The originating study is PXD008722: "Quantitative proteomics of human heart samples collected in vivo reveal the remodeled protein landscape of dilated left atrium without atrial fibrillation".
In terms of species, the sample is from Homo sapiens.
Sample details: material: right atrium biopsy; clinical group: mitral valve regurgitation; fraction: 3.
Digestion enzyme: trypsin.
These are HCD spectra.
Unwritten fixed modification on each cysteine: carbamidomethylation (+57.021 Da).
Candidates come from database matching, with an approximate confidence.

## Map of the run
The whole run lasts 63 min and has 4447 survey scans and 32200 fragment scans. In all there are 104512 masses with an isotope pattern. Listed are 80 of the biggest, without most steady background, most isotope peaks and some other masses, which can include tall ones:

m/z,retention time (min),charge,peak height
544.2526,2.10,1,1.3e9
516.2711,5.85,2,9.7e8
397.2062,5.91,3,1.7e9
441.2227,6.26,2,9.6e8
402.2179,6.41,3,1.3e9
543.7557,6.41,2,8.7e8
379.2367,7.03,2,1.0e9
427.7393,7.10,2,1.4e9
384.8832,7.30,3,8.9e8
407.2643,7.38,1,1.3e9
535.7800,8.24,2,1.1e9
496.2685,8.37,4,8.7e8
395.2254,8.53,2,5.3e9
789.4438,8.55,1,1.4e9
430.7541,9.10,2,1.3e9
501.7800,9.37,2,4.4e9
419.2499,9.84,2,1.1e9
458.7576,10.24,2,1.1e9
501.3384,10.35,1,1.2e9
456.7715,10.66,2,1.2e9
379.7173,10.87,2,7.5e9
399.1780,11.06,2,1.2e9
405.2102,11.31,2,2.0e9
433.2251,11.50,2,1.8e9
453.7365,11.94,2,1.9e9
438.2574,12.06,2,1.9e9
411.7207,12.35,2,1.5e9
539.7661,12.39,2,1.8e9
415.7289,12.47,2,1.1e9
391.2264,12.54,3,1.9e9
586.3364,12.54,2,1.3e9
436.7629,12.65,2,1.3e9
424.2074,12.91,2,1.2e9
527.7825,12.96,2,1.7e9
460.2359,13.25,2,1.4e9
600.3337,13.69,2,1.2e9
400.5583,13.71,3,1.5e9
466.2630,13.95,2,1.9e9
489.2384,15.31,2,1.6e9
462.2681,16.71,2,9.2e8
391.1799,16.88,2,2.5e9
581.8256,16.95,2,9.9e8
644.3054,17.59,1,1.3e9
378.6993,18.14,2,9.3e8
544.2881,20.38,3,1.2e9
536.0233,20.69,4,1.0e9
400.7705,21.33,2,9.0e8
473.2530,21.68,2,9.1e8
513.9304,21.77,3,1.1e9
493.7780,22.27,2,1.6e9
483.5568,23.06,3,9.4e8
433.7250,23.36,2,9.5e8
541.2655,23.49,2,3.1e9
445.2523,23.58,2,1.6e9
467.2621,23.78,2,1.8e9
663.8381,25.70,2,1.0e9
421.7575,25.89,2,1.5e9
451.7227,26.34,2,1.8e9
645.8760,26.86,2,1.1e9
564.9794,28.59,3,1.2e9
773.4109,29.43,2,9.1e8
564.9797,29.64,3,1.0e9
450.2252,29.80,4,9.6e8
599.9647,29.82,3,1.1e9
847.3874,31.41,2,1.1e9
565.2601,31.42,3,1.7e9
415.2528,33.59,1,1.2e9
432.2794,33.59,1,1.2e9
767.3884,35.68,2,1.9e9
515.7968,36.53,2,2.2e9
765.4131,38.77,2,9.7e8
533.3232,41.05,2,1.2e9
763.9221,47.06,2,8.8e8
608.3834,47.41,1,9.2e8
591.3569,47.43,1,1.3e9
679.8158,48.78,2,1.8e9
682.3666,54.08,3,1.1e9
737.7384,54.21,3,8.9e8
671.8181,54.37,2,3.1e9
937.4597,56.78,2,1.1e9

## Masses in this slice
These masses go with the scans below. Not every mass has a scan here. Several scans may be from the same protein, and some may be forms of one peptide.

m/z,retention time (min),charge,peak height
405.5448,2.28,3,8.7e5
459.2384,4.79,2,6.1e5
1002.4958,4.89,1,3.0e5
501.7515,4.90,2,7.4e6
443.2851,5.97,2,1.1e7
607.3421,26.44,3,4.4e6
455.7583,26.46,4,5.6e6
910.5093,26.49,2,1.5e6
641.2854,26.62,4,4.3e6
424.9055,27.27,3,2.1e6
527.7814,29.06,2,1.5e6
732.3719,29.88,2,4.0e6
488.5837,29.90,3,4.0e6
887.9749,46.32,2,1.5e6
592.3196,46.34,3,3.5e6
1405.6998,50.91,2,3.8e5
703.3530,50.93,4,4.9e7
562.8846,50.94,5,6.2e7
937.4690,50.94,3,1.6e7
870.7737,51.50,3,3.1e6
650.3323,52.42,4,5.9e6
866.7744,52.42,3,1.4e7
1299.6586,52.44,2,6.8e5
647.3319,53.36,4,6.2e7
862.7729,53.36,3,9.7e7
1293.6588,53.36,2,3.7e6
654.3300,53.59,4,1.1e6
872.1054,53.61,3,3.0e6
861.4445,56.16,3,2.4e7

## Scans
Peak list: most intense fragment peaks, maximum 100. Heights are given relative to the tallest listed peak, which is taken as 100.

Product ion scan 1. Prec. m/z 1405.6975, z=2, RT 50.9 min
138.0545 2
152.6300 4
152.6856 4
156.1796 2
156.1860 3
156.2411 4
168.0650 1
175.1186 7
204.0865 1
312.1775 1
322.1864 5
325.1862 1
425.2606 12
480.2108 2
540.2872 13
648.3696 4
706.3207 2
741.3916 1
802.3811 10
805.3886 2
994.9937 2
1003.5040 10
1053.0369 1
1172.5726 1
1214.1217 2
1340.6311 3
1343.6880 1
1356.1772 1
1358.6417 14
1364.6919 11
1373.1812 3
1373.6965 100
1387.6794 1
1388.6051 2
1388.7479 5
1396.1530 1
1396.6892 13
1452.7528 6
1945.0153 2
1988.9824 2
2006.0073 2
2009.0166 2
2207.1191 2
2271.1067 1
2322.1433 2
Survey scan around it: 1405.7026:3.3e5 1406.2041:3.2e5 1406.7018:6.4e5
Ranked matches:
1. SFM(+15.99)PNLVPPKIPDGERVDFDDIHR (highly likely)
Protein: Troponin T, cardiac muscle (TNNT2, P45379)
Assignments:
1373.70: p-CH4SO²⁺
1358.64: y(11)
540.29: y(4)
1396.69: p-H2O²⁺
425.26: y(3)
802.38: y(6)
1003.50: y(17)²⁺
175.12: y(1)
1452.75: b(13)
1388.75: b(13)-CH4SO
648.37: int. PPKIPD
1340.63: y(11)-H2O
2006.01: y(17)
1988.98: y(17)-NH3
1945.02: b(18)-CH4SO
2207.12: b(20)-CH4SO
2009.02: b(18)
994.99: y(17)-NH3²⁺
805.39: b(7)
706.32: b(6)
2322.14: b(21)-CH4SO
741.39: b(7)-CH4SO
2271.11: b(20)
325.19: int. PNL
1172.57: y(9)
1053.04: y(18)²⁺
312.18: y(2)

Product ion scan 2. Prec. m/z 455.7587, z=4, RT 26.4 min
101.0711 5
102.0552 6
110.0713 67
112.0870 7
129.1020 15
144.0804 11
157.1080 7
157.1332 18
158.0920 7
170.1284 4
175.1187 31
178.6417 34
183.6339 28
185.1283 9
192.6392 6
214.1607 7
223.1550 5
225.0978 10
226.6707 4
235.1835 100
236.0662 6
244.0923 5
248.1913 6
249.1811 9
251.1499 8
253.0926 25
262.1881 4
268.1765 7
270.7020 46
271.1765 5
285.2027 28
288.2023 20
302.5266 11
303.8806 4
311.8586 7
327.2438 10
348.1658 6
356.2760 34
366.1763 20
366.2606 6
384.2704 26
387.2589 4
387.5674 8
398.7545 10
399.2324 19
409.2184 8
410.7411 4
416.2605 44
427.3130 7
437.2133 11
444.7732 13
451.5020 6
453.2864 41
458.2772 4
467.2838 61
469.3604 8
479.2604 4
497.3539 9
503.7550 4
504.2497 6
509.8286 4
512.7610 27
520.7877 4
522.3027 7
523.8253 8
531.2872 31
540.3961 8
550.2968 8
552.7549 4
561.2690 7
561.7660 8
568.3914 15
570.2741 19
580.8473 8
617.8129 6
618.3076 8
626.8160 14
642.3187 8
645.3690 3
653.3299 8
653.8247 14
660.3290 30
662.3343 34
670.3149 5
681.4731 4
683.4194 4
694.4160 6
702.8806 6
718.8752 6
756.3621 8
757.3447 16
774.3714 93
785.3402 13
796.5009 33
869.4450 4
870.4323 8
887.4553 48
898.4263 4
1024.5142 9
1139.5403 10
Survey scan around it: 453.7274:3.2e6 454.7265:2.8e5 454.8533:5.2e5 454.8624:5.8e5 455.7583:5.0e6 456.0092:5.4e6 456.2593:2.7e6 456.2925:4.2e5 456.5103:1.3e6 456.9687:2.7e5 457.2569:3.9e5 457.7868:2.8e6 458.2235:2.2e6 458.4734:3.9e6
Ranked matches:
1. RKVLAIDHLNEDQLR (almost certain)
Protein: Troponin T, cardiac muscle (TNNT2, P45379)
Assignments:
774.37: y(6)
110.07: imm. H
467.28: b(8)²⁺
887.46: y(7)
416.26: y(3)
662.33: y(11)²⁺
356.28: a(3)
796.50: b(7)
531.29: y(4)
175.12: y(1)
660.33: y(5)
183.63: b(3)-H2O²⁺
285.20: b(2)
512.76: y(8)²⁺
384.27: b(3)
253.09: int. DH
288.20: y(2)
366.18: int. IDH
570.27: y(9)²⁺
399.23: y(3)-NH3
157.13: int. LA-CO
757.34: y(6)-NH3
568.39: b(5)
626.82: y(10)²⁺
653.82: y(11)-NH3²⁺
437.21: int. AIDH
1139.54: y(9)
225.10: int. DH-CO
398.75: b(7)²⁺
249.18: b(4)²⁺
1024.51: y(8)
497.35: b(4)
185.13: int. LA
642.32: y(5)-H2O
523.83: b(9)²⁺
561.77: y(9)-NH3²⁺
469.36: a(4)
618.31: y(10)-NH3²⁺
580.85: b(10)²⁺
251.15: int. HL
653.33: y(11)-H2O²⁺
387.57: b(10)³⁺
870.43: y(7)-NH3
756.36: y(6)-H2O
540.40: a(5)
157.11: y(1)-H2O
112.09: imm. R-NH3
561.27: y(9)-H2O²⁺
158.09: y(1)-NH3
268.18: b(2)-NH3
311.86: b(8)³⁺
702.88: b(12)²⁺
617.81: y(10)-H2O²⁺
192.64: b(3)²⁺
718.88: y(12)²⁺
504.25: y(8)-NH3²⁺
366.26: b(3)-H2O
102.06: imm. E
451.50: p-NH3⁴⁺
101.07: imm. Q
244.09: int. NE
223.16: int. HL-CO
271.18: y(2)-NH3
479.26: int. IDHL
681.47: b(6)
458.28: b(8)-H2O²⁺
503.76: y(8)-H2O²⁺
869.45: y(7)-H2O
645.37: b(11)²⁺

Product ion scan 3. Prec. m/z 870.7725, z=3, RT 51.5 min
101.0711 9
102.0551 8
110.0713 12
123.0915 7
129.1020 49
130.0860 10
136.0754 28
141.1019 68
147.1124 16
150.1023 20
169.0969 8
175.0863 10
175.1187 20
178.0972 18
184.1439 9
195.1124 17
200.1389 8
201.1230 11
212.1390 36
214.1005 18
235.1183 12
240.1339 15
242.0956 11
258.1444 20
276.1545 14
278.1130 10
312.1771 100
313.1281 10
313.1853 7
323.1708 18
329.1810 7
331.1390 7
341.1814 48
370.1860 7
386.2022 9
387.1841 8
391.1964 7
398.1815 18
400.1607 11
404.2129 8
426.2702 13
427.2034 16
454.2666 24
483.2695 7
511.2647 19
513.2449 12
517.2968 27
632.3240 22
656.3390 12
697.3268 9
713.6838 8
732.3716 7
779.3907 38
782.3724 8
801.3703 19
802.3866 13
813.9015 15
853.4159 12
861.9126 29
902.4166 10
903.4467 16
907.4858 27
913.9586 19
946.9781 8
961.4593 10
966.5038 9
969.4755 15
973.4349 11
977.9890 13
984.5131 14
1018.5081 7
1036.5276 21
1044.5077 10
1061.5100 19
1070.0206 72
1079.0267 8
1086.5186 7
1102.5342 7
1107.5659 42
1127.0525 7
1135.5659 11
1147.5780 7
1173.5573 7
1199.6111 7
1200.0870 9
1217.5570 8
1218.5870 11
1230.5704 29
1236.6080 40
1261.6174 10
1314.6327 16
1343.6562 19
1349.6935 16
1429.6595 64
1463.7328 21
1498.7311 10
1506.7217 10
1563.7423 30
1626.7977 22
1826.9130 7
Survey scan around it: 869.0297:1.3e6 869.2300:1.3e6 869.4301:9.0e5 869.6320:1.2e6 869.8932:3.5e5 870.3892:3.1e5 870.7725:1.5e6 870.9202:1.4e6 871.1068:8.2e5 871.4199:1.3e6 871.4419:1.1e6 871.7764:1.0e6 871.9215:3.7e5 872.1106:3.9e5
Ranked matches: no peptide assigned

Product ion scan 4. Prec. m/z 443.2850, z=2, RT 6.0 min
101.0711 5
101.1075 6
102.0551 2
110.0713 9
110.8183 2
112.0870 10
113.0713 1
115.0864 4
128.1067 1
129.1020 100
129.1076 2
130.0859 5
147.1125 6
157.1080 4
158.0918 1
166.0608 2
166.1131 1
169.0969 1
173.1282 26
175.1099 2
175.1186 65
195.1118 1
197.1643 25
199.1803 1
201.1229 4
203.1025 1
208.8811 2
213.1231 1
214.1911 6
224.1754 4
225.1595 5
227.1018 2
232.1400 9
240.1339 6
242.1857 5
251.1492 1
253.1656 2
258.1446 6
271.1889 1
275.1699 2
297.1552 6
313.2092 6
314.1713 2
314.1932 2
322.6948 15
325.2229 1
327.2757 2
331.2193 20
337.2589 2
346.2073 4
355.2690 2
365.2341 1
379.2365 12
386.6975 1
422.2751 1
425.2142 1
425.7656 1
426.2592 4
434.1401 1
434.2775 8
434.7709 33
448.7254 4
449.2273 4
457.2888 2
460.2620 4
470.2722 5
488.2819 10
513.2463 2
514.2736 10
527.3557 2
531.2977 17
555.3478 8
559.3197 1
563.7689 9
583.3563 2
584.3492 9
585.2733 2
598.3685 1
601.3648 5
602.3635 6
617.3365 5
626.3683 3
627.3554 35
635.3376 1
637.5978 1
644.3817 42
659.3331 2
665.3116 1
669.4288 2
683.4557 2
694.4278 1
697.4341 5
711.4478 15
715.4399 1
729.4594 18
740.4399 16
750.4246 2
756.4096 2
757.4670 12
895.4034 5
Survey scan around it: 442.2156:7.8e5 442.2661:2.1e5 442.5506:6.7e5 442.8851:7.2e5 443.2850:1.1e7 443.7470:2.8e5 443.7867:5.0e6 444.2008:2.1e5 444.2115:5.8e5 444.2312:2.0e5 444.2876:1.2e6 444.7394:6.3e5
Ranked matches:
1. KILAERR (almost certain)
Protein: Troponin T, cardiac muscle (TNNT2, P45379) (or a close relative)
Assignments:
175.12: y(1)
644.38: y(5)
627.36: y(5)-NH3
434.77: p-NH3²⁺
331.22: y(2)
531.30: y(4)
740.44: y(6)-NH3
322.69: y(5)²⁺
711.45: b(6)
379.24: y(6)²⁺
757.47: y(6)
514.27: y(4)-NH3
112.09: imm. R-NH3
555.35: b(5)
434.28: p-H2O²⁺
313.21: y(2)-H2O
214.19: a(2)
101.11: a(1)
242.19: b(2)
470.27: int. LAER
225.16: b(2)-NH3
224.18: b(2)-H2O
157.11: y(1)-H2O
460.26: y(3)
626.37: y(5)-H2O
527.36: a(5)
314.19: y(2)-NH3
102.06: imm. E
683.46: a(6)
355.27: b(3)
327.28: a(3)
337.26: b(3)-H2O
314.17: int. LAE
158.09: y(1)-NH3
694.43: b(6)-NH3

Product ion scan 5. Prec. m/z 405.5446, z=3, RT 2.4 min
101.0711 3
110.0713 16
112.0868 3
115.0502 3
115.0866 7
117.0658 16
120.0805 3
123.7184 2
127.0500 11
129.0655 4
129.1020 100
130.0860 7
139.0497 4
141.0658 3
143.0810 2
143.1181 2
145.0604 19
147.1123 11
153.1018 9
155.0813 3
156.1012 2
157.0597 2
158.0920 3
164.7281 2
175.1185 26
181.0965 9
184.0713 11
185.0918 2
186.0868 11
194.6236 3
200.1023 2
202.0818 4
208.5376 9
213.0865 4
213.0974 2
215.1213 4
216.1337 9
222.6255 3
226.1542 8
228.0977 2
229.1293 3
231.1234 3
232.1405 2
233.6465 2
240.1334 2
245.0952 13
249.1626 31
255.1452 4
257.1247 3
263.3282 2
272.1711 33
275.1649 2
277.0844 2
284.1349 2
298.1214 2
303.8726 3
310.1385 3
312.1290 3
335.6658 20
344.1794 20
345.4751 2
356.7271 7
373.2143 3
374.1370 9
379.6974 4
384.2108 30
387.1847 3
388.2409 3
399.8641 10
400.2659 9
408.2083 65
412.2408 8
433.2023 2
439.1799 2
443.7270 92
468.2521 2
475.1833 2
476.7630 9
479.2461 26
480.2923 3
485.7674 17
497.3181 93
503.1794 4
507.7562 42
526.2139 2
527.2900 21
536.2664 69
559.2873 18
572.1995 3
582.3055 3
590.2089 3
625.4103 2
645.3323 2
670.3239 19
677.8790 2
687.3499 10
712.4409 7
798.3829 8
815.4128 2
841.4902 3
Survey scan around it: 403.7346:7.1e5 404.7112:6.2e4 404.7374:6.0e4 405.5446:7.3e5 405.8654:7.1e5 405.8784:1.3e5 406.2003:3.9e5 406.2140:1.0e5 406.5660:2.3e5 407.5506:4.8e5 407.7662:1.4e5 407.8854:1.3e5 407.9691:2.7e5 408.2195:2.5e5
Ranked matches:
1. PM(+15.99)EESKPKPR (almost certain)
Protein: Troponin T, cardiac muscle (TNNT2, P45379)
Assignments:
497.32: y(4)
272.17: y(2)
249.16: y(4)²⁺
384.21: p-CH4SO³⁺
175.12: y(1)
527.29: y(9)-CH4SO²⁺
559.29: y(9)²⁺
485.77: y(8)²⁺
245.10: b(2)
399.86: p-NH3³⁺
374.14: b(3)
476.76: y(8)-H2O²⁺
400.27: y(3)
181.10: b(2)-CH4SO
412.24: y(7)-H2O²⁺
712.44: y(6)
356.73: y(6)²⁺
503.18: b(4)
255.15: y(2)-NH3
112.09: imm. R-NH3
590.21: b(5)
310.14: b(3)-CH4SO
841.49: y(7)
158.09: y(1)-NH3
572.20: b(5)-H2O
480.29: y(4)-NH3
625.41: y(5)
439.18: b(4)-CH4SO
526.21: b(5)-CH4SO
475.18: a(4)

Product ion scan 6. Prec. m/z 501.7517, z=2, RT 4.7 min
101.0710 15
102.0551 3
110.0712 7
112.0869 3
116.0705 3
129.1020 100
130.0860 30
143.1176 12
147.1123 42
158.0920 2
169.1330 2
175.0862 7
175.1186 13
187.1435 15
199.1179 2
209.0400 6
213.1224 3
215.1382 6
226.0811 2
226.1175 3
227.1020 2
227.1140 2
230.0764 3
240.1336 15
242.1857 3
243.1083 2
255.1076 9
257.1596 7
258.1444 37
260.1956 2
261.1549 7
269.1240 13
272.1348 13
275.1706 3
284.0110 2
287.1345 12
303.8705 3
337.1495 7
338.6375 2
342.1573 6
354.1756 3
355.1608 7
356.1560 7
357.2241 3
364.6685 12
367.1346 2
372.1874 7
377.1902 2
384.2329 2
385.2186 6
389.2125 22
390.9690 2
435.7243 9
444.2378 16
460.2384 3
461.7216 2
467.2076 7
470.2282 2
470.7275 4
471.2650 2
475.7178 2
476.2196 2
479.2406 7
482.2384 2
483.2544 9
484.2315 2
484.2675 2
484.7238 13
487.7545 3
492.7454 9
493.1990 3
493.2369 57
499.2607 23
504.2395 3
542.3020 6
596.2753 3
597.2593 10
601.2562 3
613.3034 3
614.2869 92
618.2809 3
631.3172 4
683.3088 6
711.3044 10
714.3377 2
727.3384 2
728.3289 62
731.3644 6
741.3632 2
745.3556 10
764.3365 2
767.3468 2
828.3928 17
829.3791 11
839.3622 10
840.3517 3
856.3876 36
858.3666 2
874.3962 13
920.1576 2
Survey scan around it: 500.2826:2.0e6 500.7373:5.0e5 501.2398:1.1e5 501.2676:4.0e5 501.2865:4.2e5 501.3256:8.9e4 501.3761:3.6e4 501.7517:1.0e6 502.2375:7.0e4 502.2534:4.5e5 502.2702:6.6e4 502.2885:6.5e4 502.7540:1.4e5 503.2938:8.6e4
Ranked matches:
1. N(+0.98)RINDNQK (almost certain)
Protein: Troponin T, cardiac muscle (TNNT2, P45379)
Assignments:
129.10: y(1)-H2O
614.29: b(5)
728.33: b(6)
493.24: p-NH3²⁺
147.11: y(1)
258.14: y(2)-NH3
856.39: b(7)
130.09: y(1)-NH3
499.26: b(4)
389.21: y(3)
828.39: a(7)
444.24: y(7)²⁺
101.07: imm. Q
272.13: b(2)
364.67: b(6)²⁺
711.30: b(6)-NH3
597.26: b(5)-NH3
839.36: b(7)-NH3
255.11: b(2)-NH3
492.75: p-H2O²⁺
435.72: y(7)-NH3²⁺
356.16: b(6)-NH3²⁺
257.16: y(2)-H2O
372.19: y(3)-NH3
731.36: y(6)
385.22: b(3)
357.22: a(3)
618.28: y(5)
596.28: b(5)-H2O
504.24: y(4)
275.17: y(2)
112.09: imm. R-NH3
601.26: y(5)-NH3
230.08: int. ND
482.24: b(4)-NH3
243.11: int. NQ
471.27: a(4)
714.34: y(6)-NH3
384.23: int. RIN

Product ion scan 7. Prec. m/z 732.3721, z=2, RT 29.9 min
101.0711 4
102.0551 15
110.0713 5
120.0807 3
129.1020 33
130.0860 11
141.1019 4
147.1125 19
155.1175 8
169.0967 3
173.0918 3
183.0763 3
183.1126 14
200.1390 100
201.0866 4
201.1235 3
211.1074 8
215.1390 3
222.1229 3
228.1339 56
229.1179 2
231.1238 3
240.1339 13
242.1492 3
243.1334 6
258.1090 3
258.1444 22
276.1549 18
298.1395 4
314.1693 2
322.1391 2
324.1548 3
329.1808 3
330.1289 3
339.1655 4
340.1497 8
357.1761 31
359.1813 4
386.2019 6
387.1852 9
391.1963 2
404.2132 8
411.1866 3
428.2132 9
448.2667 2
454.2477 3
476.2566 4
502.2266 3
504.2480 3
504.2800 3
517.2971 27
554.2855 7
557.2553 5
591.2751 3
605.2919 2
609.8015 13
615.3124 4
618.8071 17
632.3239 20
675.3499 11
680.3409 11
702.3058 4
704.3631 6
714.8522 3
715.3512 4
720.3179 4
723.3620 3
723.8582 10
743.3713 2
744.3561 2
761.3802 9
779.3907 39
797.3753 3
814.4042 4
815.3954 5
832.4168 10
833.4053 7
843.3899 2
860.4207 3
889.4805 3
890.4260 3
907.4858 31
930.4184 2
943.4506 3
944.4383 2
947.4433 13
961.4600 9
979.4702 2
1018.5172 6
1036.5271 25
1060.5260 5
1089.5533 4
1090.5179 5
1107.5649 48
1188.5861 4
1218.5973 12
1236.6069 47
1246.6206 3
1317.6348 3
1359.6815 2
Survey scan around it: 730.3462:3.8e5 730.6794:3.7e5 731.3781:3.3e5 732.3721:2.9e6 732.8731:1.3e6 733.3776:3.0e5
Ranked matches:
1. NLEAEKFDLQEK (almost certain)
Protein: Troponin T, cardiac muscle (TNNT2, P45379)
Assignments:
200.14: a(2)
228.13: b(2)
1107.56: y(9)
1236.61: y(10)
779.39: y(6)
129.10: y(1)-H2O
907.49: y(7)
357.18: b(3)
517.30: y(4)
1036.53: y(8)
258.14: y(2)-H2O
632.32: y(5)
147.11: y(1)
276.15: y(2)
618.81: y(10)²⁺
102.06: imm. E
609.80: y(10)-H2O²⁺
947.44: b(8)
1218.60: y(10)-H2O
675.35: y(11)²⁺
130.09: y(1)-NH3
723.86: p-NH3²⁺
832.42: b(7)
761.38: y(6)-H2O
387.19: y(3)-NH3
428.21: b(4)
340.15: b(3)-NH3
211.11: b(2)-NH3
404.21: y(3)
554.29: y(9)²⁺
386.20: y(3)-H2O
1018.52: y(8)-H2O
243.13: int. LE
1060.53: b(9)
557.26: b(5)
815.40: b(7)-NH3
201.09: int. EA
1089.55: y(9)-H2O
1188.59: b(10)
814.40: b(7)-H2O
101.07: imm. Q
339.17: b(3)-H2O
411.19: b(4)-NH3
454.25: y(7)²⁺
201.12: int. DL-CO
723.36: p-H2O²⁺
504.28: int. KFDL
242.15: int. LQ
215.14: int. LE-CO
258.11: int. QE
120.08: imm. F
183.08: int. EA-H2O
329.18: a(3)
173.09: int. EA-CO
1317.63: b(11)
330.13: int. EAE
889.48: y(7)-H2O
504.25: int. FDLQ
314.17: int. LEA
229.12: int. DL
391.20: int. KFD
930.42: b(8)-NH3

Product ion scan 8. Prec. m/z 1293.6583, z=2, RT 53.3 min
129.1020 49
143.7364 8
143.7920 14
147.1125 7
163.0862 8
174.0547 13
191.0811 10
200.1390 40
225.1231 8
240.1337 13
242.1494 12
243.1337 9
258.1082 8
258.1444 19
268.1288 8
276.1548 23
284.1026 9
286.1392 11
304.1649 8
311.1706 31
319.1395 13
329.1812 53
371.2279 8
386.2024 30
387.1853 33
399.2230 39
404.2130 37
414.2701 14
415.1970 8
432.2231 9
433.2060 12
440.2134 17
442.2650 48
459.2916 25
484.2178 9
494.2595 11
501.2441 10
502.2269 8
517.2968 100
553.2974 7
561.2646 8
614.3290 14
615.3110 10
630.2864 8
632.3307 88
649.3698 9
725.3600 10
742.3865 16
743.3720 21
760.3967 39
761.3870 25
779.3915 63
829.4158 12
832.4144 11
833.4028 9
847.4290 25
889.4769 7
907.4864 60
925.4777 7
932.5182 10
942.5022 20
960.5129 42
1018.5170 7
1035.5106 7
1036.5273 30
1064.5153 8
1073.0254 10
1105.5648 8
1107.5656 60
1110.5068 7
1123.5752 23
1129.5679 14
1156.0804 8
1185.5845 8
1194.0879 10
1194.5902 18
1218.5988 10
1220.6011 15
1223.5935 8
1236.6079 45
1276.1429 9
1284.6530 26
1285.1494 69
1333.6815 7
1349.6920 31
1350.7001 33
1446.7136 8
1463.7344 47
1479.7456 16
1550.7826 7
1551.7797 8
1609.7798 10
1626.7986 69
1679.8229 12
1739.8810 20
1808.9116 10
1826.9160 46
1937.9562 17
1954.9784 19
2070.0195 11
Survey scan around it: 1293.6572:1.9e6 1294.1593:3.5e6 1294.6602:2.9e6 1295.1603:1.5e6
Against scan 7, the neutral mass is about 1122.57 Da heavier. Recurring here: scan 7's y(2), y(3), y(4), y(6), y(7), y(8), y(9) and y(10). Moved by the same mass: scan 7's b(2) to 1350.70 (b(11) here), b(3) to 1479.75 (b(12) here), b(4) to 1550.78 (b(13) here), b(5) to 1679.82 (b(14) here), b(7) to 1954.98 (b(16) here).
Ranked matches:
1. AKELW(+3.99)QSIYNLEAEKFDLQEK (highly likely)
Protein: Troponin T, cardiac muscle (TNNT2, P45379)
Assignments:
517.30: y(4)
1626.80: y(13)
1285.15: p-NH3²⁺
779.39: y(6)
1107.57: y(9)
907.49: y(7)
329.18: b(3)
129.10: y(1)-H2O
442.27: b(4)
1463.73: y(12)
1826.92: y(15)
1236.61: y(10)
960.51: b(8)
200.14: b(2)
760.40: b(6)
404.21: y(3)
1350.70: b(11)
387.19: y(3)-NH3
311.17: b(3)-H2O
1349.69: y(11)
1036.53: y(8)
386.20: y(3)-H2O
1284.65: p-H2O²⁺
761.39: y(6)-H2O
847.43: b(7)
276.15: y(2)
1123.58: b(9)
743.37: b(6)-NH3
1739.88: y(14)
942.50: b(8)-H2O
1954.98: b(16)
258.14: y(2)-H2O
1194.59: y(19)²⁺ M+1
1937.96: b(16)-NH3
742.39: b(6)-H2O
1479.75: b(12)
1220.60: b(20)²⁺
1129.57: y(18)²⁺
614.33: b(5)-H2O
414.27: a(4)
319.14: int. W(+3.99)Q
433.21: int. ELW(+3.99)
242.15: int. LQ
1679.82: b(14)
829.42: b(7)-H2O
2070.02: b(17)
1808.91: y(15)-H2O
1218.60: y(10)-H2O
932.52: a(8)
1609.78: y(13)-NH3
1073.03: y(17)²⁺
615.31: b(5)-NH3
1194.09: y(19)²⁺
432.22: int. LW(+3.99)Q
243.13: int. EL
304.16: int. LW(+3.99)
371.23: int. KEL
1446.71: y(12)-NH3
1551.78: b(13) M+1
561.26: int. ELW(+3.99)Q
258.11: int. QE
415.20: int. ELW(+3.99)-H2O
1105.56: b(9)-H2O
225.12: int. EL-H2O
1064.52: y(17)-NH3²⁺
1156.08: b(19)²⁺
1185.58: y(19)-NH3²⁺
1333.68: b(11)-NH3
1550.78: b(13)
889.48: y(7)-H2O
147.11: y(1)
1035.51: b(17)²⁺
1018.52: y(8)-H2O

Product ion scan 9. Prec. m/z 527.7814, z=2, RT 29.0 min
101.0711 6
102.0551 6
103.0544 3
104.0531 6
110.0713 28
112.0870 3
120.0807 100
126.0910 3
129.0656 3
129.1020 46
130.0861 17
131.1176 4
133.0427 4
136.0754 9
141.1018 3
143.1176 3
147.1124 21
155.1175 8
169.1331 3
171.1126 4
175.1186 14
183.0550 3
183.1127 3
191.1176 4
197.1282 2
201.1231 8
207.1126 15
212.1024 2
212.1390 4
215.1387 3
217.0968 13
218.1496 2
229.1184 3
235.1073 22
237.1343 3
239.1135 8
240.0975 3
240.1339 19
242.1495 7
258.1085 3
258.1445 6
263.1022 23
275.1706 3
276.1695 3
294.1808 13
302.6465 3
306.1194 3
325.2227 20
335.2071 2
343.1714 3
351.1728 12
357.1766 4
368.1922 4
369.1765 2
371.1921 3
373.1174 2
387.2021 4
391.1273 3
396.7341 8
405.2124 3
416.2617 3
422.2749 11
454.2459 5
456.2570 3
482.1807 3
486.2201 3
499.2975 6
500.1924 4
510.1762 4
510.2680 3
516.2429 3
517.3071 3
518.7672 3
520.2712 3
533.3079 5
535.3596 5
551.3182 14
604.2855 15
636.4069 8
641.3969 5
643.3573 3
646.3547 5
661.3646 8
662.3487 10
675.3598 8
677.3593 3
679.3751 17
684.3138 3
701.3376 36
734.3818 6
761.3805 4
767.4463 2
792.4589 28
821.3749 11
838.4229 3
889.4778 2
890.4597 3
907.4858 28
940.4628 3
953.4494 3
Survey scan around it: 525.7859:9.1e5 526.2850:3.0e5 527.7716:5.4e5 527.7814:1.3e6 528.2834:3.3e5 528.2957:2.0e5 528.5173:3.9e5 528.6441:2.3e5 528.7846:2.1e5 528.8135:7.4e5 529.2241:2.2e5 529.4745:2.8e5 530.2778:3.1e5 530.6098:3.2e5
Ranked matches:
1. FDLQEKFK (almost certain)
Protein: Troponin T, cardiac muscle (TNNT2, P45379)
Assignments:
120.08: imm. F
129.10: y(1)-H2O
907.49: y(7)
792.46: y(6)
263.10: b(2)
235.11: a(2)
147.11: y(1)
240.13: int. EK-H2O
130.09: y(1)-NH3
679.38: y(5)
551.32: y(4)
294.18: y(2)
422.27: y(3)
662.35: y(5)-NH3
661.36: y(5)-H2O
396.73: y(6)²⁺
201.12: int. DL-CO
242.15: int. LQ
258.14: int. EK
101.07: imm. Q
102.06: imm. E
454.25: y(7)²⁺
533.31: y(4)-H2O
357.18: int. DLQ
761.38: b(6)
387.20: int. EKF-H2O
258.11: int. QE
890.46: y(7)-NH3
405.21: int. EKF
229.12: int. DL
371.19: int. LQE
276.17: y(2)-H2O
486.22: int. DLQE
240.10: int. QE-H2O
889.48: y(7)-H2O

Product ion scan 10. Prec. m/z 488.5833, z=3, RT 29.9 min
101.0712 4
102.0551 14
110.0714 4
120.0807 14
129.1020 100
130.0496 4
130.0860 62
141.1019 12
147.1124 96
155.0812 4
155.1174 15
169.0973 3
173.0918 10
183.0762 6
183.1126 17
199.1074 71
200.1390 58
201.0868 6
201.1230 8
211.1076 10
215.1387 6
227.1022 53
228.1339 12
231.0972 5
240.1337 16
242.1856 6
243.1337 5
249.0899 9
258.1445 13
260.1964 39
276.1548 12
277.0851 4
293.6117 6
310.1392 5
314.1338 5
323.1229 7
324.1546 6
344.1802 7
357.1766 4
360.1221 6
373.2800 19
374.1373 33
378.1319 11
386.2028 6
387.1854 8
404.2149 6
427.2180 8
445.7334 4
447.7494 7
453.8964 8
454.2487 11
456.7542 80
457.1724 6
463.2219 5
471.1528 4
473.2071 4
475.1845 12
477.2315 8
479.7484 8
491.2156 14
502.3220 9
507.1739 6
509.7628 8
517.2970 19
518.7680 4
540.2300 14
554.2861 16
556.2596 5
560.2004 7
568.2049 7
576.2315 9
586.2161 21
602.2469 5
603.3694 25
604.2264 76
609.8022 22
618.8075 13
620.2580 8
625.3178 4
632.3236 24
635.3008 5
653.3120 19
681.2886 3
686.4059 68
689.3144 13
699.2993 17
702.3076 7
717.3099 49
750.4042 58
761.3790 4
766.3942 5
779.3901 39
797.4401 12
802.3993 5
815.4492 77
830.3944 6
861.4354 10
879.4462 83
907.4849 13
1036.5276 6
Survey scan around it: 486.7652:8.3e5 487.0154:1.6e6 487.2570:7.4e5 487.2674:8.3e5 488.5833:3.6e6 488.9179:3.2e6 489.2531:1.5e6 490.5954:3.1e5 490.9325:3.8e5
Same neutral mass as scan 7, at another charge and at about the same time. Recurring here: that scan's y(4), y(5), y(6), y(7), y(7)²⁺, y(8), y(9)²⁺ and y(10)²⁺.
Ranked matches:
1. NLEAEKFDLQEK (almost certain)
Protein: Troponin T, cardiac muscle (TNNT2, P45379)
Assignments:
129.10: y(1)-H2O
147.11: y(1)
130.09: y(1)-NH3
200.14: a(2)
779.39: y(6)
632.32: y(5)
609.80: y(10)-H2O²⁺
517.30: y(4)
554.29: y(9)²⁺
120.08: imm. F
102.06: imm. E
540.23: b(5)-NH3
907.48: y(7)
258.14: y(2)-H2O
618.81: y(10)²⁺
228.13: b(2)
276.15: y(2)
454.25: y(7)²⁺
211.11: b(2)-NH3
509.76: y(8)-H2O²⁺
387.19: y(3)-NH3
386.20: y(3)-H2O
1036.53: y(8)
404.21: y(3)
101.07: imm. Q
761.38: y(6)-H2O
445.73: y(7)-NH3²⁺
518.77: y(8)²⁺
357.18: b(3)

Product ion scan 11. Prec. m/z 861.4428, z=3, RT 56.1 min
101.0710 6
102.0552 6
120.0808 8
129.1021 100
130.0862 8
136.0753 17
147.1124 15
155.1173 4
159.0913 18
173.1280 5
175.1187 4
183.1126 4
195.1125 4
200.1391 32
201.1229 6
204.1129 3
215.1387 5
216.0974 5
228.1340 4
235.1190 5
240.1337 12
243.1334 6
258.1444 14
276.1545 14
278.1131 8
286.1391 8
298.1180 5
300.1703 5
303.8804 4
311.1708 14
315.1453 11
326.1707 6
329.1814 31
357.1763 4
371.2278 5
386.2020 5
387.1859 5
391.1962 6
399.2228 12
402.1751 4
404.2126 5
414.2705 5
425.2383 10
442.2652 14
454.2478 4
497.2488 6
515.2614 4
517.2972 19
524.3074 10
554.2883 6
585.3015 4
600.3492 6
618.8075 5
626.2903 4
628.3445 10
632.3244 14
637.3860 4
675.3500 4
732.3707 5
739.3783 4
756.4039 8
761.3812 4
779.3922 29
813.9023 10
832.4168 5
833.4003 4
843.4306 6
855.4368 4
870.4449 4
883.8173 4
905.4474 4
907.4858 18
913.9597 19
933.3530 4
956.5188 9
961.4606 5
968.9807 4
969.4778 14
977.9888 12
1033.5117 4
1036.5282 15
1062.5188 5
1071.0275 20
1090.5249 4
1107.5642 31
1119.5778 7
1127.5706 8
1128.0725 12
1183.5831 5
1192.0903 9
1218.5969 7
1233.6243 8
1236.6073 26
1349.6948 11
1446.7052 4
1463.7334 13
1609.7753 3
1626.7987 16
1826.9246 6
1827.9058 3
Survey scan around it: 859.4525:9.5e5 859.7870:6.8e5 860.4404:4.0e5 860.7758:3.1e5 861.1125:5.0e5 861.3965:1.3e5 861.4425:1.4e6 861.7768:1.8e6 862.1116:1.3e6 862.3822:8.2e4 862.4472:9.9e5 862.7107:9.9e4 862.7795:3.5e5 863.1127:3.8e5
Compared with scan 8, this peptide measures about 4.00 Da lighter. Shared peaks include scan 8's y(7), y(8), y(9), y(10), y(11), y(12), y(13) and y(15). Moved by the same mass, divided by the ion's charge: scan 8's b(6) to 756.40, b(7) to 843.43, b(8) to 956.52, b(9) to 1119.58, b(17)²⁺ to 1033.51.
Ranked matches:
1. AKELWQSIYNLEAEKFDLQEK (almost certain)
Protein: Troponin T, cardiac muscle (TNNT2, P45379)
Assignments:
129.10: y(1)-H2O
200.14: b(2)
1107.56: y(9)
329.18: b(3)
779.39: y(6)
1236.61: y(10)
1071.03: y(17)²⁺
913.96: y(15)²⁺
517.30: y(4)
159.09: imm. W
907.49: y(7)
136.08: imm. Y
1626.80: y(13)
1036.53: y(8)
147.11: y(1)
442.27: b(4)
258.14: y(2)-H2O
276.15: y(2)
969.48: y(16)-NH3²⁺
311.17: b(3)-H2O
632.32: y(5)
1463.73: y(12)
1128.07: y(18)²⁺ M+1
977.99: y(16)²⁺
315.15: int. WQ
1349.69: y(11)
813.90: y(13)²⁺
425.24: b(4)-NH3
628.34: b(5)
956.52: b(8)
1192.09: y(19)²⁺
756.40: b(6)
1233.62: b(10)
278.11: int. YN
130.09: y(1)-NH3
120.08: imm. F
1127.57: y(18)²⁺
1218.60: b(20)²⁺
1119.58: b(9)
102.06: imm. E
843.43: b(7)
201.12: int. SI
243.13: int. EL
1826.92: y(15)
554.29: y(9)²⁺
101.07: imm. Q
600.35: a(5)
391.20: int. IYN
732.37: y(12)²⁺
404.21: y(3)
215.14: int. EL-CO
173.13: int. SI-CO
1062.52: y(17)-NH3²⁺
414.27: a(4)
300.17: int. LW
216.10: int. QS
371.23: int. KEL
386.20: y(3)-H2O
1183.58: y(19)-NH3²⁺
618.81: y(10)²⁺
387.19: y(3)-NH3
183.11: b(2)-NH3
870.44: y(14)²⁺
1446.71: y(12)-NH3
905.45: y(15)-NH3²⁺
739.38: b(6)-NH3
454.25: y(7)²⁺
855.44: p-H2O³⁺
968.98: y(16)-H2O²⁺
402.18: int. WQS
675.35: y(11)²⁺
761.38: y(6)-H2O
515.26: int. LWQS
357.18: int. NLE
1033.51: b(17)²⁺
228.13: int. NL
1609.78: y(13)-NH3

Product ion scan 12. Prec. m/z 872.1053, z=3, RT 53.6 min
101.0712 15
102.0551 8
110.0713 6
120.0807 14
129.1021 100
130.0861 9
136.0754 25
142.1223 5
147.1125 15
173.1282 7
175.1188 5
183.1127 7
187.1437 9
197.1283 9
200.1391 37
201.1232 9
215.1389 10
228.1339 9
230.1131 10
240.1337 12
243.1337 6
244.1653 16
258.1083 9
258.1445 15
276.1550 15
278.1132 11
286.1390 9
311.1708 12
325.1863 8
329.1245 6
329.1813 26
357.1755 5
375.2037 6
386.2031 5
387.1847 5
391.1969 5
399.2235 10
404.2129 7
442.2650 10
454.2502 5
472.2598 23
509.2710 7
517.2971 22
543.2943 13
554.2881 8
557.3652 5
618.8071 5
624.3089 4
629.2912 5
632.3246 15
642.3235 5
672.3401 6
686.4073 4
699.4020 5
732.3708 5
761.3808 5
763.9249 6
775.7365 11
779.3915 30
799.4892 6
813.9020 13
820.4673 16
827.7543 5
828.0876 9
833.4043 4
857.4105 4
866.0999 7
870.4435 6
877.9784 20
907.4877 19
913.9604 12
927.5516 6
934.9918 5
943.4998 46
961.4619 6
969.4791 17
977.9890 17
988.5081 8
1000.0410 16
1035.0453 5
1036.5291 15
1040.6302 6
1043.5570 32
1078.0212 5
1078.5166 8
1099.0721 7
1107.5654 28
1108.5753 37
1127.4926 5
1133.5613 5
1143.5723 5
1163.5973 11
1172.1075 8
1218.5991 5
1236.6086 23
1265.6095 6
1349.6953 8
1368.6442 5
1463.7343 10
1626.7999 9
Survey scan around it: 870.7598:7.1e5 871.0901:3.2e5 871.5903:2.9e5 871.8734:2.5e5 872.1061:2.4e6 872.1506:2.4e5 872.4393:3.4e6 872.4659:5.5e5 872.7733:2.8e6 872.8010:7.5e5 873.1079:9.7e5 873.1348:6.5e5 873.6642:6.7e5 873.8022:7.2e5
Against scan 11, the neutral mass is about 31.99 Da heavier. The peaks in common include that scan's y(11), y(12), y(12)²⁺, y(13), y(13)²⁺, y(14)²⁺, y(15)²⁺ and y(16)²⁺. Moved by the same mass, divided by the ion's charge: that scan's b(8) to 988.51, b(10) to 1265.61, y(18)²⁺ to 1143.57.
Ranked matches:
1. AKELW(+31.99)QSIYNLEAEKFDLQEK (highly likely)
Protein: Troponin T, cardiac muscle (TNNT2, P45379)
Assignments:
129.10: y(1)-H2O
1108.58: y(9) M+1
200.14: b(2)
779.39: y(6)
1107.57: y(9)
329.18: b(3)
136.08: imm. Y
1236.61: y(10)
517.30: y(4)
907.49: y(7)
969.48: y(16)-NH3²⁺
977.99: y(16)²⁺
632.32: y(5)
1036.53: y(8)
258.14: y(2)-H2O
101.07: imm. Q
147.11: y(1)
276.16: y(2)
120.08: imm. F
813.90: y(13)²⁺
913.96: y(15)²⁺
311.17: b(3)-H2O
278.11: int. YN
442.27: b(4)
215.14: int. EL-CO
230.11: int. QE-CO
1463.73: y(12)
228.13: int. NL
1626.80: y(13)
258.11: int. QE
201.12: int. SI
130.09: y(1)-NH3
1349.70: y(11)
988.51: b(8)
102.06: imm. E
554.29: y(9)²⁺
1078.52: y(17)-NH3²⁺
404.21: y(3)
866.10: p-H2O³⁺
173.13: int. SI-CO
183.11: b(2)-NH3
243.13: int. EL
1265.61: b(10)
870.44: y(14)²⁺
387.18: y(3)-NH3
1218.60: y(10)-H2O
391.20: int. IYN
386.20: y(3)-H2O
1143.57: y(18)²⁺
357.18: int. NLE
642.32: b(5)-H2O
732.37: y(12)²⁺
761.38: y(6)-H2O
1078.02: y(17)-H2O²⁺
454.25: y(7)²⁺
618.81: y(10)²⁺
1133.56: b(9)-H2O
857.41: b(7)-H2O
624.31: b(10)-H2O²⁺

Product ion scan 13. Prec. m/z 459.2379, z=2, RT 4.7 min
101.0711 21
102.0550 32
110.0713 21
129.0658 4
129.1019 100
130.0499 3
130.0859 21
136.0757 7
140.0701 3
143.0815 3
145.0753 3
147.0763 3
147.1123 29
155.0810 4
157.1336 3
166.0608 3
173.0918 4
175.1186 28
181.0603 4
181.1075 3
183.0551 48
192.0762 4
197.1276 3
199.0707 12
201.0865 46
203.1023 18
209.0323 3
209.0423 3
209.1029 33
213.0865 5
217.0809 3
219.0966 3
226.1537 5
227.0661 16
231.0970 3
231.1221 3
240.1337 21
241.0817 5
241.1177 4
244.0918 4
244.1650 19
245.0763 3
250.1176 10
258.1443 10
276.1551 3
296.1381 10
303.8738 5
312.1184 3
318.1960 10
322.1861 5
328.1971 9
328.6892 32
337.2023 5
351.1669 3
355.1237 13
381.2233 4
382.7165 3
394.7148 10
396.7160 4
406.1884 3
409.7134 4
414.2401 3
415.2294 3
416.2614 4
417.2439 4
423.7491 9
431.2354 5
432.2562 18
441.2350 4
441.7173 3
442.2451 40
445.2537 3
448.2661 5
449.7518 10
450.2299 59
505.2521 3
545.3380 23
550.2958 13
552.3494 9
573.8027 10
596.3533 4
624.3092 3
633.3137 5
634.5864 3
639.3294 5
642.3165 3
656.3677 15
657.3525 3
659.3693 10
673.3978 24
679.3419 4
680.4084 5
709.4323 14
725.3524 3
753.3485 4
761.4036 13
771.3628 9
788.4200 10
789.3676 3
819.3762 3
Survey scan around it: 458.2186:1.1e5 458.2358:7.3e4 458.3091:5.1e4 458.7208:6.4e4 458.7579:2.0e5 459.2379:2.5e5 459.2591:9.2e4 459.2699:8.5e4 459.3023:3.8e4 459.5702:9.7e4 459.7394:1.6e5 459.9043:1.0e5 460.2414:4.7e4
Ranked matches:
1. EDQLREK (almost certain)
Protein: Troponin T, cardiac muscle (TNNT2, P45379)
Assignments:
129.10: y(1)-H2O
450.23: p-H2O²⁺
328.69: y(5)-NH3²⁺
102.06: a(1)
147.11: y(1)
673.40: y(5)
545.34: y(4)
101.07: imm. Q
130.09: y(1)-NH3
432.26: y(3)
227.07: b(2)-H2O
656.37: y(5)-NH3
355.12: b(3)-H2O
394.71: y(6)²⁺
788.42: y(6)
258.14: y(2)-H2O
771.36: b(6)
328.20: y(5)-H2O²⁺
337.20: y(5)²⁺
753.35: b(6)-H2O
415.23: y(3)-NH3
245.08: b(2)
624.31: b(5)-H2O
276.16: y(2)
217.08: a(2)
642.32: b(5)
414.24: y(3)-H2O

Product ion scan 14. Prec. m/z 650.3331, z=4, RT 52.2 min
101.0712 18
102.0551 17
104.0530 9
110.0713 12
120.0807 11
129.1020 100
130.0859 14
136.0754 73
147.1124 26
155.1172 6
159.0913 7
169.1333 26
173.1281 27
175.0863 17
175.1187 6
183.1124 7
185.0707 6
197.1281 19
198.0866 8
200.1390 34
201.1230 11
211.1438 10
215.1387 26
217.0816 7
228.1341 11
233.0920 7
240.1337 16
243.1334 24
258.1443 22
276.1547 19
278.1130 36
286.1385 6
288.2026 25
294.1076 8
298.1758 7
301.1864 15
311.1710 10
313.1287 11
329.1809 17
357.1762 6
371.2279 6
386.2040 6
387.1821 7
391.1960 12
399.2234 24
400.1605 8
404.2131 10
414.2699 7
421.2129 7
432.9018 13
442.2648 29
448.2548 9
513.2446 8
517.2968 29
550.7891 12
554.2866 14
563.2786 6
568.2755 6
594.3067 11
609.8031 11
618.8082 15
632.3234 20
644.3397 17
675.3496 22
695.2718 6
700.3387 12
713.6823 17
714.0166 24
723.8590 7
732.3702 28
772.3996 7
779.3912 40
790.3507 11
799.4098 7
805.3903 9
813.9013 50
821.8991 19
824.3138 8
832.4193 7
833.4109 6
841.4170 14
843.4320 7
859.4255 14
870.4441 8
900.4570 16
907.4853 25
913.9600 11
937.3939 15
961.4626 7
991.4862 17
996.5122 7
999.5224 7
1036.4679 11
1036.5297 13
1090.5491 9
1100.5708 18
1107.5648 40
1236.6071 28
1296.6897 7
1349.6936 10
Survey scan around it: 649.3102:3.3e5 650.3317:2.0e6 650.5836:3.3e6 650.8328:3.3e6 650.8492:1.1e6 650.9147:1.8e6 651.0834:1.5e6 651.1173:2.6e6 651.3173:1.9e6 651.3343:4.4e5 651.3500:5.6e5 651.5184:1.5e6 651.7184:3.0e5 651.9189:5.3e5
Relative to scan 11, the neutral mass is about 16.00 Da heavier. Recurring here: scan 11's y(10), y(10)²⁺, y(11), y(11)²⁺, y(12)²⁺, y(13)²⁺, y(14)²⁺ and y(15)²⁺. Moved by the same mass: that scan's b(5) to 644.34, b(6) to 772.40, b(7) to 859.43.
Ranked matches:
1. AKELW(+15.99)QSIYNLEAEKFDLQEK (highly likely)
Protein: Troponin T, cardiac muscle (TNNT2, P45379)
Assignments:
129.10: y(1)-H2O
136.08: imm. Y
813.90: y(13)²⁺
1107.56: y(9)
779.39: y(6)
278.11: int. YN
200.14: b(2)
442.26: b(4)
517.30: y(4)
1236.61: y(10)
732.37: y(12)²⁺
173.13: int. SI-CO
215.14: int. EL-CO
147.11: y(1)
907.49: y(7)
243.13: int. EL
675.35: y(11)²⁺
258.14: y(2)-H2O
632.32: y(5)
276.15: y(2)
101.07: imm. Q
102.06: imm. E
329.18: b(3)
644.34: b(5)
301.19: a(3)
618.81: y(10)²⁺
130.09: y(1)-NH3
859.43: b(7)
841.42: b(7)-H2O
554.29: y(9)²⁺
1036.53: y(8)
391.20: int. IYN
913.96: y(15)²⁺
201.12: int. SI
228.13: int. NL
120.08: imm. F
609.80: y(10)-H2O²⁺
1349.69: y(11)
404.21: y(3)
311.17: b(3)-H2O
805.39: y(13)-NH3²⁺
870.44: y(14)²⁺
414.27: a(4)
183.11: b(2)-NH3
723.86: y(12)-NH3²⁺
772.40: b(6)
387.18: y(3)-NH3
159.09: imm. W
421.21: b(7)-H2O²⁺
357.18: int. NLE
371.23: int. KEL
386.20: y(3)-H2O

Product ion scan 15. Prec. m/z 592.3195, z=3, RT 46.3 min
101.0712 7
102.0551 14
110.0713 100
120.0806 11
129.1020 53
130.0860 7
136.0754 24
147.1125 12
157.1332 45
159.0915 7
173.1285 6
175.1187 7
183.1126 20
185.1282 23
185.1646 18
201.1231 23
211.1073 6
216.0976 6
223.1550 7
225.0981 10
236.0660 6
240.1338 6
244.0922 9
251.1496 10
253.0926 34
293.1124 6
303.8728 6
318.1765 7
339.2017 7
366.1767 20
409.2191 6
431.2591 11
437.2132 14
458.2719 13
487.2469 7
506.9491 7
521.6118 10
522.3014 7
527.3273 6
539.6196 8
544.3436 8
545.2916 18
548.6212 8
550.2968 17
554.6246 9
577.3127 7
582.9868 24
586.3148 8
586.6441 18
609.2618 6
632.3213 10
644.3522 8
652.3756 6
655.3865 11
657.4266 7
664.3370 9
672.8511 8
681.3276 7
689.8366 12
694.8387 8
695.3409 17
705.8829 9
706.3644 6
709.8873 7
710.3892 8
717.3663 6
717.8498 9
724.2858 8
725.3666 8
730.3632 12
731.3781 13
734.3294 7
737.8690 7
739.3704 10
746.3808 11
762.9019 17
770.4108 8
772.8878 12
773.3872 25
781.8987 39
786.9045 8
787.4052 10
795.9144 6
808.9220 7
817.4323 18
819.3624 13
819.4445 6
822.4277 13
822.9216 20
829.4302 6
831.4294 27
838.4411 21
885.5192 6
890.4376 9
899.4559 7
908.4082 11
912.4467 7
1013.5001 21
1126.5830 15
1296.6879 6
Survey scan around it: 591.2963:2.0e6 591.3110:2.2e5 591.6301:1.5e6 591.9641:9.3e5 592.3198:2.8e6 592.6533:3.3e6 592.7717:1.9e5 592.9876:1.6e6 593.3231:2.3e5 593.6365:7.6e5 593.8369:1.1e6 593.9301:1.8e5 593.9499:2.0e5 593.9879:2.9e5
Ranked matches:
1. VLAIDHLNEDQLRE(-18.01)K (highly likely)
Protein: Troponin T, cardiac muscle (TNNT2, P45379)
Assignments:
110.07: imm. H
129.10: y(1)-H2O
781.90: y(13)²⁺
773.39: y(13)-NH3²⁺
838.44: y(14)²⁺
1013.50: y(8)
366.18: int. IDH
586.64: p-NH3³⁺
185.16: a(2)
1126.58: y(9)
437.21: int. AIDH
102.06: imm. E
689.84: y(11)²⁺
772.89: y(13)-H2O²⁺
147.11: y(1)
746.38: y(12)²⁺
655.39: y(5)
632.32: y(10)²⁺
586.31: p-H2O³⁺
770.41: y(6)
899.46: y(7)
101.07: imm. Q
737.87: y(12)-NH3²⁺
681.33: y(11)-NH3²⁺
130.09: y(1)-NH3
240.13: y(2)-H2O
527.33: y(4)
829.43: y(14)-H2O²⁺

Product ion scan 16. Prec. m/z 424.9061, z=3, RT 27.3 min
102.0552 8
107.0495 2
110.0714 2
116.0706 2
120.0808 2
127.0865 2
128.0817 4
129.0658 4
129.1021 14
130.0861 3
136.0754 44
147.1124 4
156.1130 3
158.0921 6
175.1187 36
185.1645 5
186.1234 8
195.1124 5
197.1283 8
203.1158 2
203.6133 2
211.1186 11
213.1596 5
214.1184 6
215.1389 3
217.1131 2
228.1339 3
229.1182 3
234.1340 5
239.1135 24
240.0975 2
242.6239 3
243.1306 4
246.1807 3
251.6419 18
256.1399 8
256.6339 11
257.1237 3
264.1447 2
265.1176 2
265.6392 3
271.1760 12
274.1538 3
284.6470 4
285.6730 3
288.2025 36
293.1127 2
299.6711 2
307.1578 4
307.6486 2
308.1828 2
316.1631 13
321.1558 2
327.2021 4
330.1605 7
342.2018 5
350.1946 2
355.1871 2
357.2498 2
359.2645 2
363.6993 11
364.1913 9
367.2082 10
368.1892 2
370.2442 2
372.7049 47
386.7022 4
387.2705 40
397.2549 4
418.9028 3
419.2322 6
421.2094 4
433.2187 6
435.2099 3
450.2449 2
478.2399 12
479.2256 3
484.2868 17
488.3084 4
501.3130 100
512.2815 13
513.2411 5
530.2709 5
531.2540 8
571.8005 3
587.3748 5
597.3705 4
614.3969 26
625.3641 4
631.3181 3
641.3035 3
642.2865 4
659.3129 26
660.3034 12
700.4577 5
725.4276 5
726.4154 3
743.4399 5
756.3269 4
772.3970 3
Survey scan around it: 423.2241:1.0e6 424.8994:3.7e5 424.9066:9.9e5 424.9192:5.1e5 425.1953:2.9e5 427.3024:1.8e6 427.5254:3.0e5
Ranked matches:
1. QQKYE(-18.01)INVLR (about even)
Protein: Troponin T, cardiac muscle (TNNT2, P45379), if the peptide is right
Assignments:
501.31: y(4)
136.08: imm. Y
387.27: y(3)
175.12: y(1)
288.20: y(2)
614.40: y(5)
659.31: b(5)
239.11: b(2)-H2O
484.29: y(4)-NH3
271.18: y(2)-NH3
367.21: b(3)-H2O
186.12: int. NV-CO
531.25: b(4)-NH3
330.16: b(5)²⁺
158.09: y(1)-NH3
214.12: int. NV
419.23: p-NH3³⁺
185.16: int. VL-CO
530.27: b(4)-H2O
725.43: y(6)
213.16: int. VL
642.29: b(5)-NH3
386.70: b(6)²⁺
597.37: y(5)-NH3
327.20: int. INV
228.13: int. IN
418.90: p-H2O³⁺
772.40: b(6)
641.30: b(5)-H2O
631.32: a(5)
265.64: b(4)-H2O²⁺
257.12: b(2)
435.21: b(7)-NH3²⁺
321.16: b(5)-H2O²⁺
370.24: y(3)-NH3
240.10: b(2)-NH3
368.19: b(3)-NH3

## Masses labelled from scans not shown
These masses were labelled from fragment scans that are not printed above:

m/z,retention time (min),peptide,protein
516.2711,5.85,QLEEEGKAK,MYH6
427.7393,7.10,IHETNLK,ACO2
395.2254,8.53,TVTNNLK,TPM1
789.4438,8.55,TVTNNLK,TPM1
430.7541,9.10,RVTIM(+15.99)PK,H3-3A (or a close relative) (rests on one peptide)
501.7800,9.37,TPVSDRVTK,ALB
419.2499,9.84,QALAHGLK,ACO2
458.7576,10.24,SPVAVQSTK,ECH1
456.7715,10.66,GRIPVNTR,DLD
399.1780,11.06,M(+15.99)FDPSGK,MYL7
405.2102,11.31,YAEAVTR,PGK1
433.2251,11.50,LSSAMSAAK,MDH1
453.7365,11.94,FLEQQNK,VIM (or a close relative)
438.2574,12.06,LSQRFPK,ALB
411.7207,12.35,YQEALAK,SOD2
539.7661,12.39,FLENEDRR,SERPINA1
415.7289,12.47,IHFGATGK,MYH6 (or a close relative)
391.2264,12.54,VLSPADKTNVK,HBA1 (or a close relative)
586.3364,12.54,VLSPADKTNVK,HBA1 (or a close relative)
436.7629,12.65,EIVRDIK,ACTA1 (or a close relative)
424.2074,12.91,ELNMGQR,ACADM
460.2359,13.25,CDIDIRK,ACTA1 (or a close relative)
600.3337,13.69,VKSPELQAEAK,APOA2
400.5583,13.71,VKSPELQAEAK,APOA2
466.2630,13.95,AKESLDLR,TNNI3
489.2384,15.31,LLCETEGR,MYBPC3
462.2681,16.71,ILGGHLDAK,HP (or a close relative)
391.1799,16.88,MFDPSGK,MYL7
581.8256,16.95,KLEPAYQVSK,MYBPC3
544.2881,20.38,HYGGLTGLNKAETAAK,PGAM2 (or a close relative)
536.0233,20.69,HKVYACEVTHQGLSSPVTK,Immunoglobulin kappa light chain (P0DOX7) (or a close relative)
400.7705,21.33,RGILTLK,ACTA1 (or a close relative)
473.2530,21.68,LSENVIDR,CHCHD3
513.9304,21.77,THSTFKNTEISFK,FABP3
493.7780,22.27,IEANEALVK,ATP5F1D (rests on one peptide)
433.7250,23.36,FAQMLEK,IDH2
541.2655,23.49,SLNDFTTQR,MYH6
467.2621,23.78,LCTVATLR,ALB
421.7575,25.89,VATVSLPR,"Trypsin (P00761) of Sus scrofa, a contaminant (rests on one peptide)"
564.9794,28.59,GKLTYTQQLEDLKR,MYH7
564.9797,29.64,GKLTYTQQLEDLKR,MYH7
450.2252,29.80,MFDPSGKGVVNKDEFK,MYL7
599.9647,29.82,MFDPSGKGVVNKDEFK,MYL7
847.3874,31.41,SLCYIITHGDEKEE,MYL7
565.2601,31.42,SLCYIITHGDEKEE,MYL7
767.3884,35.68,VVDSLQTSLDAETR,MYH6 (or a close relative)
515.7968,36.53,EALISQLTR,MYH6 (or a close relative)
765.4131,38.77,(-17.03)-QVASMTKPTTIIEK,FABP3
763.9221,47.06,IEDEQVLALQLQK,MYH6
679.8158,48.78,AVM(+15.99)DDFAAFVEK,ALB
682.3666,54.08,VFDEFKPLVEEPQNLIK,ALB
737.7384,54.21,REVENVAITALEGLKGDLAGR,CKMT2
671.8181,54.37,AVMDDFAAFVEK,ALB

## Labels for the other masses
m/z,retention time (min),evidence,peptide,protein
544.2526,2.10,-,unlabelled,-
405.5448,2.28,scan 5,PM(+15.99)EESKPKPR,TNNT2
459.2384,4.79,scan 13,EDQLREK,TNNT2
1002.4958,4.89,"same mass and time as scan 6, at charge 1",N(+0.98)RINDNQK,TNNT2
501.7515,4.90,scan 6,N(+0.98)RINDNQK,TNNT2
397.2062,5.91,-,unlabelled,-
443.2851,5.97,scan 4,KILAERR,TNNT2 (or a close relative)
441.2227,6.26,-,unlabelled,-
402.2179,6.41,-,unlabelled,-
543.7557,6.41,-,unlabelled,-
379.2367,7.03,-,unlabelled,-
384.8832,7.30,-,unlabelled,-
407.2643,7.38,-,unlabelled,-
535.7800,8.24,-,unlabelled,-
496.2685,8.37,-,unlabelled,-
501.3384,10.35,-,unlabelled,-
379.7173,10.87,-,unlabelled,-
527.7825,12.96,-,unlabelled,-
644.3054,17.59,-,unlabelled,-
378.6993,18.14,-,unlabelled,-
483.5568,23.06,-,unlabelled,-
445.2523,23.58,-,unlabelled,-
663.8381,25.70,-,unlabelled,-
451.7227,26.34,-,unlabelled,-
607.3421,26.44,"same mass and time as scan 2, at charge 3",RKVLAIDHLNEDQLR,TNNT2
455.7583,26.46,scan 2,RKVLAIDHLNEDQLR,TNNT2
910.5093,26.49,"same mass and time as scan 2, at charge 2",RKVLAIDHLNEDQLR,TNNT2
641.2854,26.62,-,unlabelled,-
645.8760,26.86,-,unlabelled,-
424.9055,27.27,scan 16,QQKYE(-18.01)INVLR (uncertain),"TNNT2, if the peptide is right"
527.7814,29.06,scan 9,FDLQEKFK,TNNT2
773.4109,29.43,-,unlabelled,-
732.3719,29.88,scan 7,NLEAEKFDLQEK,TNNT2
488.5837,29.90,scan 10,NLEAEKFDLQEK,TNNT2
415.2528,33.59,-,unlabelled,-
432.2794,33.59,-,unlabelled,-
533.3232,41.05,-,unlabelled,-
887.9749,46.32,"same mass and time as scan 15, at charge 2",VLAIDHLNEDQLRE(-18.01)K,TNNT2
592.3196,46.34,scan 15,VLAIDHLNEDQLRE(-18.01)K,TNNT2
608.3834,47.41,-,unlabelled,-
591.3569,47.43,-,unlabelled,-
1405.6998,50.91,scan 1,SFM(+15.99)PNLVPPKIPDGERVDFDDIHR,TNNT2
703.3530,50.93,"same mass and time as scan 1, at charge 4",SFM(+15.99)PNLVPPKIPDGERVDFDDIHR,TNNT2
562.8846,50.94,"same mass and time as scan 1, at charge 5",SFM(+15.99)PNLVPPKIPDGERVDFDDIHR,TNNT2
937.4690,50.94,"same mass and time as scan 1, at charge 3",SFM(+15.99)PNLVPPKIPDGERVDFDDIHR,TNNT2
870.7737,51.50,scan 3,unlabelled,-
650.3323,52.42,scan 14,AKELW(+15.99)QSIYNLEAEKFDLQEK,TNNT2
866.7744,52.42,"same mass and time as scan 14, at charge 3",AKELW(+15.99)QSIYNLEAEKFDLQEK,TNNT2
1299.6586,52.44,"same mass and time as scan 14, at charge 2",AKELW(+15.99)QSIYNLEAEKFDLQEK,TNNT2
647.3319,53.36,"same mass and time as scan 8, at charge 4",AKELW(+3.99)QSIYNLEAEKFDLQEK,TNNT2
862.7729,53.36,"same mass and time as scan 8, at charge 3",AKELW(+3.99)QSIYNLEAEKFDLQEK,TNNT2
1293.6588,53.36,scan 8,AKELW(+3.99)QSIYNLEAEKFDLQEK,TNNT2
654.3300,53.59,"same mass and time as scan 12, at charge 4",AKELW(+31.99)QSIYNLEAEKFDLQEK,TNNT2
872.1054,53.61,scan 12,AKELW(+31.99)QSIYNLEAEKFDLQEK,TNNT2
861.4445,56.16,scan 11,AKELWQSIYNLEAEKFDLQEK,TNNT2
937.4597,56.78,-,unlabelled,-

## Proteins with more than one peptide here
- Scans 1, 2, 4, 5, 6, 7, 8, 9, 10, 11, 12, 13, 14 and 15: 10 peptides of Troponin T, cardiac muscle (TNNT2, P45379). These scans cover residues 69-102, 220-265 and 276-283 of its 298 residues. 1 of the peptides could also come from a close relative. Scan 16 may belong here too.